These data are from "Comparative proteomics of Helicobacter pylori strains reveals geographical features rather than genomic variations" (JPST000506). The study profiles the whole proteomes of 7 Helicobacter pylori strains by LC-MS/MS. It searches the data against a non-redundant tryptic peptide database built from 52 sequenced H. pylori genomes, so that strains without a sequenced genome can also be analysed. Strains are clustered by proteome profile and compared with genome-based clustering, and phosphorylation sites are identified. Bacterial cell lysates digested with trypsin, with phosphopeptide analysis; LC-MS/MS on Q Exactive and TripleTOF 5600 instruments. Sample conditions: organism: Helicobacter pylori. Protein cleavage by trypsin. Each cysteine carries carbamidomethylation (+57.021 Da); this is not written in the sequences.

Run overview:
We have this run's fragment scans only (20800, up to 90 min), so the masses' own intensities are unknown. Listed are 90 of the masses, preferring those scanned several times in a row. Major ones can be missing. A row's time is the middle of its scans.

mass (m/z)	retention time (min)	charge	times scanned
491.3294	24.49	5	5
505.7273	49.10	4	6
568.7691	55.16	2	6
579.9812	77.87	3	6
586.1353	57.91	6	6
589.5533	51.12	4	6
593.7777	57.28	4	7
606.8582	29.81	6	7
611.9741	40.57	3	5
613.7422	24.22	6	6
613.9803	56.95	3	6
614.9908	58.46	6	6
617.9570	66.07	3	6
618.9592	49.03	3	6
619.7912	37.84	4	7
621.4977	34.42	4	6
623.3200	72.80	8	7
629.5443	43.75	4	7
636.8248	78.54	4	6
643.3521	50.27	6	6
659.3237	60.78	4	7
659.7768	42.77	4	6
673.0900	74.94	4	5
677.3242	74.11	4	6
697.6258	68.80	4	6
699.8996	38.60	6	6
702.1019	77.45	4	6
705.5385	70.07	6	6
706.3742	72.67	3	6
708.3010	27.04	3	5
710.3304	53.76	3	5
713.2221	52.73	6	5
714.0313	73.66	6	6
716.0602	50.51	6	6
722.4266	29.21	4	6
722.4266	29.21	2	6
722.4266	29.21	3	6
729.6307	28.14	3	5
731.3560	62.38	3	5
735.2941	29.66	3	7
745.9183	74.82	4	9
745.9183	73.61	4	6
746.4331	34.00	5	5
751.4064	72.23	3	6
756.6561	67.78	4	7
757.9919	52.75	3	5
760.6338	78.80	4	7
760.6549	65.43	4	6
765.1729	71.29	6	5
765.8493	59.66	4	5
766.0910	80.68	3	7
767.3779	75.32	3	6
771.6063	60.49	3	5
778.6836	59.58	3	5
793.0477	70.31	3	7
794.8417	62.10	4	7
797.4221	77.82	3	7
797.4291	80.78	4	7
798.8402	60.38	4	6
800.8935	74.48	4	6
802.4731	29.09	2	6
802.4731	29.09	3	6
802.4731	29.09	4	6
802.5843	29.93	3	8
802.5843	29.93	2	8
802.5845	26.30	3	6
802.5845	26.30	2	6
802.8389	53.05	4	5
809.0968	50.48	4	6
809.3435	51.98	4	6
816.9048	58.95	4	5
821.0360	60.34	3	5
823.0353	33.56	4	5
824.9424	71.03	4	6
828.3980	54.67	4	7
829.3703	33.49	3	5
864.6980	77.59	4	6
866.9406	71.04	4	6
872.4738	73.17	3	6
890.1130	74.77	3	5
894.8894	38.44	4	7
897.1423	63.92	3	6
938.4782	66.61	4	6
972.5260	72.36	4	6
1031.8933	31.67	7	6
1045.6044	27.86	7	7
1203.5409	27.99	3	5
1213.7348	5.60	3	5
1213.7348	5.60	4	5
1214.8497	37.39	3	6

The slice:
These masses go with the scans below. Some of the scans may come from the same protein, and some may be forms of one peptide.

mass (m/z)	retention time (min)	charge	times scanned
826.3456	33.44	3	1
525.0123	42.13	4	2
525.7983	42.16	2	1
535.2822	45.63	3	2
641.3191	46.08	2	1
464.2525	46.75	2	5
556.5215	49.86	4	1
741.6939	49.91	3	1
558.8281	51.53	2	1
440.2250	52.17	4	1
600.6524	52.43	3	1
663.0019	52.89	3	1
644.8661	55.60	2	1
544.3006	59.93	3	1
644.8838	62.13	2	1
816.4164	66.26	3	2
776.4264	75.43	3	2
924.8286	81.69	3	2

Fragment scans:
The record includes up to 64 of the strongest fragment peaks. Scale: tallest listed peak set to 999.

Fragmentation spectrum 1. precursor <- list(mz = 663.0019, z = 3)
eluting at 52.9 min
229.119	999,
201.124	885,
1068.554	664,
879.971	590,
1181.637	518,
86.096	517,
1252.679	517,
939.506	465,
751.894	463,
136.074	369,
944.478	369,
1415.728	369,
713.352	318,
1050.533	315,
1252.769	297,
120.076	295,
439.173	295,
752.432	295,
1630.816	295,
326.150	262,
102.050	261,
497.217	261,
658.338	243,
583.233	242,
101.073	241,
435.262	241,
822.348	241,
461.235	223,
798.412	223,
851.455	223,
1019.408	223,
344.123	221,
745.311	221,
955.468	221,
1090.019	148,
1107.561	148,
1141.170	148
Rank 1: VEGAQSYALELIDHDAQK
Match confidence: 90%
Close rivals: none close
Protein: Phospholipid-binding protein (AM496_07155, A0ABD4B4A1)
Fragment assignments: 461.24 y4+; 939.51 y8+; 1068.55 y9+; 1181.64 y10+; 1252.68 y11+; 1415.73 y12+; 751.89 y13++; 1630.82 y14+; 944.48 y17++; 229.12 b2+; 1050.53 y9-H2O+; 201.12 a2+; 86.10 imm(L/I); 136.07 imm(Y)

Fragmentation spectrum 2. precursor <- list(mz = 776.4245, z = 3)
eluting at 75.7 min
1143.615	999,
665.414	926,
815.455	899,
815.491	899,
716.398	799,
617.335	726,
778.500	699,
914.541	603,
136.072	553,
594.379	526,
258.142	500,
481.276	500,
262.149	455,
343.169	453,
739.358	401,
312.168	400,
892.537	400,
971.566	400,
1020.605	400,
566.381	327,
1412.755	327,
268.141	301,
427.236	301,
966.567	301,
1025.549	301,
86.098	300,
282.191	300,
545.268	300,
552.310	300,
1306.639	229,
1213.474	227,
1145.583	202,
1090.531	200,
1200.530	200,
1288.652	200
Rank 1: not identified

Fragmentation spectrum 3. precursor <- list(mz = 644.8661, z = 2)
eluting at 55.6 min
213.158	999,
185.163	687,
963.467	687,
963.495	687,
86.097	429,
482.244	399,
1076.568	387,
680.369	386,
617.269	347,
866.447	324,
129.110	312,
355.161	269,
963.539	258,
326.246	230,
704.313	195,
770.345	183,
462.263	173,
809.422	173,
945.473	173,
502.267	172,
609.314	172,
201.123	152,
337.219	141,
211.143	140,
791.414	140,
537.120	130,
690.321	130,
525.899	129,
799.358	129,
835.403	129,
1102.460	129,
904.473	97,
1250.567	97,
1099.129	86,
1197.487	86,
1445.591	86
Rank 1: IVLPGEAFDSLK
Match confidence: 90%
Close rivals: none close
Protein: HomB (homB, B6RSE8)
Fragment assignments: 462.26 y4+; 609.31 y5+; 680.37 y6+; 963.47 y9+; 482.24 y9++; 1076.57 y10+; 213.16 b2+; 326.25 b3+; 945.47 y9-H2O+; 185.16 a2+; 201.12 internal SL; 211.14 internal LP; 355.16 internal PGEA; 86.10 imm(L/I)

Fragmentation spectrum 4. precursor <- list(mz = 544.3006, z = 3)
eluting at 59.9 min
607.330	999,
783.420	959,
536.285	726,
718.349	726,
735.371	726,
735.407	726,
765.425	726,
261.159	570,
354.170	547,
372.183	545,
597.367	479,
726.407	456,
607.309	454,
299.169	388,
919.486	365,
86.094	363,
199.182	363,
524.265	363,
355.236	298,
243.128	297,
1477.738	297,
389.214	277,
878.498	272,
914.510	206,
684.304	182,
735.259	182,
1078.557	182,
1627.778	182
Rank 1: QLIELEGLQAFQNK
Match confidence: 75%
Close rivals: QLLELEGLQAFQNK [25%]
The I/L forms fit the peaks equally well.
Protein: Serine--tRNA ligase (serS, A0ABD7CET9)
Fragment assignments (first sequence): 261.16 y2+; 389.21 y3+; 536.29 y4+; 607.33 y5+; 735.37 y6+; 355.24 b3+; 597.37 b5+; 726.41 b6+; 783.42 b7+; 372.18 y3-NH3+; 718.35 y6-NH3+; 765.43 b7-H2O+; 878.50 b8-H2O+; 1078.56 b10-NH3+; 86.09 imm(L/I)

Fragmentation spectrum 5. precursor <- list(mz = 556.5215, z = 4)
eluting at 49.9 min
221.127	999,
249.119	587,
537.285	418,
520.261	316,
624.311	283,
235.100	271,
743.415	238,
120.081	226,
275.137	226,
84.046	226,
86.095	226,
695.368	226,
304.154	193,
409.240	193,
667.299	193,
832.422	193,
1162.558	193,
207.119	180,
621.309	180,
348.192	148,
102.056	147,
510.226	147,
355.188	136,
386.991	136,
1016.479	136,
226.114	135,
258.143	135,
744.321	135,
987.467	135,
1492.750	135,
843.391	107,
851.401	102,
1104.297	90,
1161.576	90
Rank 1: TFVASSVTNHYFSSASQSFR
Match confidence: 90%
Close rivals: none close
Protein: HomB (homB, B6RSE8)
Fragment assignments: 624.31 y5+; 1016.48 y9+; 348.19 b3+; 851.40 y8-H2O+; 221.13 a2+; 258.14 internal VAS; 120.08 imm(F)

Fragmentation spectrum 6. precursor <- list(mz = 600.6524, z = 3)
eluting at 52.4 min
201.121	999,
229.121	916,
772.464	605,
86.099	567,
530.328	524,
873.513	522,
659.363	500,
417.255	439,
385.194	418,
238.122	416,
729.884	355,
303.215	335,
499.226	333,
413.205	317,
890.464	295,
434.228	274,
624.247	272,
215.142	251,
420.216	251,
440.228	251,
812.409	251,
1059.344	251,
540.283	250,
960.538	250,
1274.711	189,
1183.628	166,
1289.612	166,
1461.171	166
Rank 1: DILPSAENSTLELNGVK
Match confidence: 90%
Close rivals: none close
Protein: Flagellar hook protein FlgE (flgE, P50610)
Fragment assignments: 417.26 y4+; 530.33 y5+; 772.46 y7+; 873.51 y8+; 960.54 y9+; 729.88 y14++; 229.12 b2+; 201.12 a2+; 215.14 internal TL; 86.10 imm(L/I)

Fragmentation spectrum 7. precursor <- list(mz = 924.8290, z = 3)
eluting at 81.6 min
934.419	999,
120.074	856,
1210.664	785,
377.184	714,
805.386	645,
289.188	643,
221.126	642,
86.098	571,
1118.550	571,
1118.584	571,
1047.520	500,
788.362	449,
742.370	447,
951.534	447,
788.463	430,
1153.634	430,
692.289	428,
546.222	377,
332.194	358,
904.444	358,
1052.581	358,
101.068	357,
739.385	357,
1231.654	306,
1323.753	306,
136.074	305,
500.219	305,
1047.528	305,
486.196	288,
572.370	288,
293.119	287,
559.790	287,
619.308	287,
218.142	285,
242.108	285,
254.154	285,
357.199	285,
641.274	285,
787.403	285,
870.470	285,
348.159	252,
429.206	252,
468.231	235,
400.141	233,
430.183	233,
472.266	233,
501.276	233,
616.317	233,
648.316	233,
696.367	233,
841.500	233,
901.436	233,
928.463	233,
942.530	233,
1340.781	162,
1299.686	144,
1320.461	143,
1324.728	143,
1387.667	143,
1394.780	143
Rank 1: TFQLEDAEIAIFALGTTYESAIVAAK
Match confidence: 90%
Close rivals: none close
Protein: 2-oxoacid:ferredoxin oxidoreductase subunit alpha (RGC53_05220, A0A293SDE7)
Fragment assignments: 289.19 y3+; 572.37 y6+; 788.46 y8+; 951.53 y9+; 1052.58 y10+; 1153.63 y11+; 1210.66 y12+; 1323.75 y13+; 1394.78 y14+; 377.18 b3+; 619.31 b5+; 805.39 b7+; 934.42 b8+; 1047.52 b9+; 1118.55 b10+; 1231.65 b11+; 101.07 y2-NH3++; 472.27 b4-H2O+; 788.36 b7-NH3+; 221.13 a2+; 429.21 internal LEDA; 86.10 imm(L/I); 136.07 imm(Y)

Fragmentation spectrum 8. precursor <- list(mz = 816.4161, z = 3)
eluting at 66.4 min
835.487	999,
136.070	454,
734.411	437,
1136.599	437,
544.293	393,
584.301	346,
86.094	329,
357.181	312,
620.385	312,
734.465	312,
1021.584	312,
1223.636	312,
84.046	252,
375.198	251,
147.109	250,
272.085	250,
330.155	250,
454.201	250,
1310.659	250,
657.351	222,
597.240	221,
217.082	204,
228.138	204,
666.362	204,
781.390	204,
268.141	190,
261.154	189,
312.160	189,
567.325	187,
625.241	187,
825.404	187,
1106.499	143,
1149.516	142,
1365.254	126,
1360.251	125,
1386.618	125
Rank 1: ENLNIFVSGYSSDSVTNNVLFK
Match confidence: 90%
Close rivals: none close
Protein: Flagellar hook protein FlgE (flgE, P50610)
Fragment assignments: 620.39 y5+; 734.41 y6+; 835.49 y7+; 1021.58 y9+; 1136.60 y10+; 1223.64 y11+; 1310.66 y12+; 357.18 b3+; 584.30 b5+; 454.20 b4-NH3+; 84.05 imm(E-H2O); 86.09 imm(L/I)

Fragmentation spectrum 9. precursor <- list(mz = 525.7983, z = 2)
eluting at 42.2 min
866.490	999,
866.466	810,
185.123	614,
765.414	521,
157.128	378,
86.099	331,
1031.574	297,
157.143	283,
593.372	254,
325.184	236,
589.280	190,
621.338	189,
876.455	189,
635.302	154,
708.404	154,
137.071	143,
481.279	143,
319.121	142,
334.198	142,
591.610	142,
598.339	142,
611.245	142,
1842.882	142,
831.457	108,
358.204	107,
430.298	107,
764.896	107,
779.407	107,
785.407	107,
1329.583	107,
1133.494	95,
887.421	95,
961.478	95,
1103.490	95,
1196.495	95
Rank 1: AITGDYGLIK
Match confidence: 99%
Close rivals: none close
Protein: Succinyl-CoA:3-ketoacid coenzyme A transferase subunit A (scoA, P56006)
Fragment assignments: 430.30 y4+; 593.37 y5+; 708.40 y6+; 765.41 y7+; 866.47 y8+; 481.28 y9-H2O++; 325.18 b4-H2O+

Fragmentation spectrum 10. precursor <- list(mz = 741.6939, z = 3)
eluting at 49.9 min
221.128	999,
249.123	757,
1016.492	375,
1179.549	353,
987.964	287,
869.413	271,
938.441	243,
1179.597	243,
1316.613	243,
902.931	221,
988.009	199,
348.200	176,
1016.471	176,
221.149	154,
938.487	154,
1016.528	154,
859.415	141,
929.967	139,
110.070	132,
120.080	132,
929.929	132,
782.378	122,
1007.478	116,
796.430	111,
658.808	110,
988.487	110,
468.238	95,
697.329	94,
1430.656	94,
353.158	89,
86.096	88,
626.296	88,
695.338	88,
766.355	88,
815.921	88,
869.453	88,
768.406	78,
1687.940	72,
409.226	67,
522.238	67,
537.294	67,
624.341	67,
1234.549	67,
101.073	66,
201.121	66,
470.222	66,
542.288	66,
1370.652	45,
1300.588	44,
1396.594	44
Rank 1: TFVASSVTNHYFSSASQSFR
Match confidence: 99%
Close rivals: none close
Protein: HomB (homB, B6RSE8)
Fragment assignments: 409.23 y3+; 695.34 y6+; 782.38 y7+; 869.41 y8+; 1016.47 y9+; 1179.55 y10+; 1316.61 y11+; 658.81 y11++; 1430.66 y12+; 766.36 y13++; 859.42 y15++; 902.93 y16++; 938.44 y17++; 987.96 y18++; 249.12 b2+; 348.20 b3+; 929.93 y17-NH3++; 221.13 a2+; 353.16 internal TNH; 101.07 imm(Q); 110.07 imm(H); 120.08 imm(F)

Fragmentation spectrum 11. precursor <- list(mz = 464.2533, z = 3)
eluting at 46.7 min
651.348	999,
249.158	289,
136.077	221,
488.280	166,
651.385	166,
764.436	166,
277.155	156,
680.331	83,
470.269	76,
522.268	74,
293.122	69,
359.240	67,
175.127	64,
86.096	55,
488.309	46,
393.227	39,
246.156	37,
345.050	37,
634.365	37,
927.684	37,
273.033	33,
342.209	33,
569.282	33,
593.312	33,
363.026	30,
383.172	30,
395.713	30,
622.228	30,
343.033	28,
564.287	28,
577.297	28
Rank 1: IGEVALQSAEFAR
Match confidence: 90%
Close rivals: none close
Protein: TMEM205-like domain-containing protein (BB413_02690, A0A2A6XEL9)
Fragment assignments: 246.16 y2+; 393.23 y3+; 522.27 y4+; 593.31 y5+; 680.33 y6+; 470.27 b5+; 86.10 imm(L/I)

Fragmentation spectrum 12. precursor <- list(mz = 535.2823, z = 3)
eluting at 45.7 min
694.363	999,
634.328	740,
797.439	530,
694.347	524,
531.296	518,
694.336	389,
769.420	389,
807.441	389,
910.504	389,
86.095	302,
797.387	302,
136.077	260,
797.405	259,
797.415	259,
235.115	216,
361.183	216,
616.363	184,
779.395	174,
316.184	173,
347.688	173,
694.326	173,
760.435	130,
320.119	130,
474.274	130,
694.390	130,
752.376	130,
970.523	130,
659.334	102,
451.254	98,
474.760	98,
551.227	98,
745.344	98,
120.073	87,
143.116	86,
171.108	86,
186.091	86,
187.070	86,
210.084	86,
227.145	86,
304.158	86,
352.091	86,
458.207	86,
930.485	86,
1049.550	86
Rank 1: HPVVSNYIYGLGER
Match confidence: 99%
Close rivals: none close
Protein: 2-oxoacid:ferredoxin oxidoreductase subunit alpha (RGC53_05220, A0A293SDE7)
Fragment assignments: 304.16 y2+; 361.18 y3+; 474.27 y4+; 531.30 y5+; 694.35 y6+; 807.44 y7+; 235.12 b2+; 634.33 b6+; 797.39 b7+; 779.40 b7-H2O+; 86.10 imm(L/I); 136.08 imm(Y)

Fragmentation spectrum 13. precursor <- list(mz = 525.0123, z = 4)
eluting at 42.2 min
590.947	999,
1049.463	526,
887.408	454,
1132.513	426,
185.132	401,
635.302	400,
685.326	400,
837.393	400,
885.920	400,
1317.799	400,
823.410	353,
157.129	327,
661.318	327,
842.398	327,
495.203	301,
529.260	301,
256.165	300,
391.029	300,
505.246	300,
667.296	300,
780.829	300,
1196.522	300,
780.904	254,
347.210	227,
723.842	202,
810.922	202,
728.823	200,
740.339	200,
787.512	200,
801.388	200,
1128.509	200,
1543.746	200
Rank 1: ALAAPLNIHGDHSDM(+15.99)YLSR
Match confidence: 90%
Close rivals: none close
Protein: 2-oxoacid:ferredoxin oxidoreductase subunit alpha (RGC53_05220, A0A293SDE7)
Fragment assignments: 685.33 y5+; 887.41 y7+; 1196.52 y10+; 667.30 y11++; 723.84 y12++; 837.39 y14++; 885.92 y15++; 590.95 y15+++; 185.13 b2+; 256.17 b3+; 1132.51 y10-CH4SO+

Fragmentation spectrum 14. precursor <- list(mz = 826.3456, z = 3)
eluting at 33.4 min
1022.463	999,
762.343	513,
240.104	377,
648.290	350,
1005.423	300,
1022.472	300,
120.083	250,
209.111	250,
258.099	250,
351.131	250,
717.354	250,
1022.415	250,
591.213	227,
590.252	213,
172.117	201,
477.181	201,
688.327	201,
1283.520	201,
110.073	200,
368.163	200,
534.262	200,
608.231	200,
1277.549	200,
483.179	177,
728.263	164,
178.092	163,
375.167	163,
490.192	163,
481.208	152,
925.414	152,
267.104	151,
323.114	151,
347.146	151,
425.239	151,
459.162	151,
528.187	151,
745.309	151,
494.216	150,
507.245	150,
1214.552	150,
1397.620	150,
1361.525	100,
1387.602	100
Rank 1: YSNENPNNFNTCPYNNN(+0.98)GNTK
Match confidence: 75%
Close rivals: YSNENPNNFNTCPYNNNGN(+0.98)TK [10%]
The fragments leave the site open.
Protein: HomB (homB, B6RSE8), if the peptide is right
Fragment assignments (first sequence): 534.26 y5+; 648.29 y6+; 762.34 y7+; 925.41 y8+; 1022.46 y9+; 1283.52 y11+; 608.23 b5+; 745.31 y7-NH3+; 1005.42 y9-NH3+; 591.21 b5-NH3+; 1277.55 b11-H2O+; 375.17 internal PYN; 120.08 imm(F)

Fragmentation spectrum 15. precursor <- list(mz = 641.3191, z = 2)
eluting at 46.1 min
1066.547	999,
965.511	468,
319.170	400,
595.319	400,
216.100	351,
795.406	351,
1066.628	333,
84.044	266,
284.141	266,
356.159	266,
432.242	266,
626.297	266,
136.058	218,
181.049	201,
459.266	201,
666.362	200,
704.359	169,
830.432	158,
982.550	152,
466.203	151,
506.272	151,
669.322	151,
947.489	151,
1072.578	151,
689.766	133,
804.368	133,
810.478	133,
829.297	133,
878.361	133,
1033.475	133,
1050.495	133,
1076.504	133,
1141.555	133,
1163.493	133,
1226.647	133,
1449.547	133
Rank 1: SQTGIEAYLDGK
Match confidence: 90%
Close rivals: none close
Protein: Flagellar hook protein FlgE (flgE, P50610)
Fragment assignments: 319.17 y3+; 432.24 y4+; 595.32 y5+; 666.36 y6+; 795.41 y7+; 965.51 y9+; 1066.55 y10+; 216.10 b2+; 947.49 y9-H2O+; 356.16 b4-H2O+; 669.32 b7-H2O+; 84.04 imm(E-H2O)

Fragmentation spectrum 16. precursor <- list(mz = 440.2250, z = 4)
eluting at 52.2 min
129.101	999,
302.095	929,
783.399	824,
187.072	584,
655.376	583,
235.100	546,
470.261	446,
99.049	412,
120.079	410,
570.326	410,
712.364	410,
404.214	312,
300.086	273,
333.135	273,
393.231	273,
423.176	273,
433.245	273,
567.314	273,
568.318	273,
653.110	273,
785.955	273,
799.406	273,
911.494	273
Rank 1: DADFGIDLKAIEHGEK
Match confidence: 90%
Close rivals: none close
Protein: Carbon-nitrogen hydrolase family protein (F7218_01030, A0A7K1NYI6)
Fragment assignments: 712.36 y6+; 783.40 y7+; 911.49 y8+; 187.07 b2+; 302.10 b3+; 129.10 y1-H2O+; 120.08 imm(F)

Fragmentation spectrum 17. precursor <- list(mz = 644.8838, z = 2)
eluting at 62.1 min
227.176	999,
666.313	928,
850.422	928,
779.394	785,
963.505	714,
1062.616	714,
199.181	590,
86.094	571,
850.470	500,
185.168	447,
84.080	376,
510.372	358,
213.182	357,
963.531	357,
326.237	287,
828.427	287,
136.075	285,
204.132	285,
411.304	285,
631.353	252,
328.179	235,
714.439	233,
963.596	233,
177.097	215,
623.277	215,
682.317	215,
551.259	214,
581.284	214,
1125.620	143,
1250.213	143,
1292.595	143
Rank 1: LLVLAIGFEEGK
Match confidence: 99%
Close rivals: none close
Protein: carbonic anhydrase (B0X41_06395, A0AB36KE54)
Fragment assignments: 204.13 y2+; 666.31 y6+; 779.39 y7+; 850.42 y8+; 963.51 y9+; 227.18 b2+; 510.37 b5+; 199.18 a2+; 84.08 imm(K-NH3); 86.09 imm(L/I)

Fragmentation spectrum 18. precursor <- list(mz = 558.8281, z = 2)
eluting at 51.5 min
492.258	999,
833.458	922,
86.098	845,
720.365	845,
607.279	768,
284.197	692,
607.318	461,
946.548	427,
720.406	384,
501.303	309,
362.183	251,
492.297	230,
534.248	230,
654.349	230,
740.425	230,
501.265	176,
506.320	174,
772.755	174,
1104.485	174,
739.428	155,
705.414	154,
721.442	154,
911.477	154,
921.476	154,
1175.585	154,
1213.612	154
Rank 1: GIILIDGYPR
Match confidence: 99%
Close rivals: none close
Protein: Adenylate kinase (adk, P56104)
Fragment assignments: 492.26 y4+; 607.28 y5+; 720.37 y6+; 833.46 y7+; 946.55 y8+; 284.20 b3+; 86.10 imm(L/I)

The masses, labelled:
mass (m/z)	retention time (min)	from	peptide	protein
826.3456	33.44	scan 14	YSNENPNNFNTCPYNNN(+0.98)GNTK (uncertain)	homB, if the peptide is right
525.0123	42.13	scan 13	ALAAPLNIHGDHSDM(+15.99)YLSR	2-oxoacid:ferredoxin oxidoreductase subunit alpha (A0A293SDE7)
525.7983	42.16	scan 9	AITGDYGLIK	scoA
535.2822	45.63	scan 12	HPVVSNYIYGLGER	2-oxoacid:ferredoxin oxidoreductase subunit alpha (A0A293SDE7)
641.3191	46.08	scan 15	SQTGIEAYLDGK	flgE
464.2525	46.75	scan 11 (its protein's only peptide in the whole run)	IGEVALQSAEFAR	TMEM205-like domain-containing protein (A0A2A6XEL9) (rests on one peptide)
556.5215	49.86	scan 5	TFVASSVTNHYFSSASQSFR	homB
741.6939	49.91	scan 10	TFVASSVTNHYFSSASQSFR	homB
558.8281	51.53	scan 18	GIILIDGYPR	adk
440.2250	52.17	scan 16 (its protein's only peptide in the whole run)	DADFGIDLKAIEHGEK	Carbon-nitrogen hydrolase family protein (A0A7K1NYI6) (rests on one peptide)
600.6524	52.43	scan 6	DILPSAENSTLELNGVK	flgE
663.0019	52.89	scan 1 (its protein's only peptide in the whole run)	VEGAQSYALELIDHDAQK	Phospholipid-binding protein (A0ABD4B4A1) (rests on one peptide)
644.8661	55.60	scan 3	IVLPGEAFDSLK	homB
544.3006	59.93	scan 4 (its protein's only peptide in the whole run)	QLIELEGLQAFQNK (I or L uncertain)	serS (rests on one peptide)
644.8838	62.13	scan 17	LLVLAIGFEEGK	carbonic anhydrase (A0AB36KE54)
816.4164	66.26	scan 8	ENLNIFVSGYSSDSVTNNVLFK	flgE
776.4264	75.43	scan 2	unknown	-
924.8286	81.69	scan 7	TFQLEDAEIAIFALGTTYESAIVAAK	2-oxoacid:ferredoxin oxidoreductase subunit alpha (A0A293SDE7)

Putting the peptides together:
- Scans 3, 5 and 10: 2 peptides of HomB (homB, B6RSE8). These scans cover residues 134-145 and 479-498 of its 661 residues. Scan 14 may belong here too.
- Scans 6, 8 and 15: 3 peptides of Flagellar hook protein FlgE (flgE, P50610). These scans cover residues 264-280, 307-318 and 433-454 of its 718 residues.
- Scans 7, 12 and 13: 3 peptides of 2-oxoacid:ferredoxin oxidoreductase subunit alpha (RGC53_05220, A0A293SDE7). These scans cover residues 116-134, 262-287 and 353-366 of its 407 residues.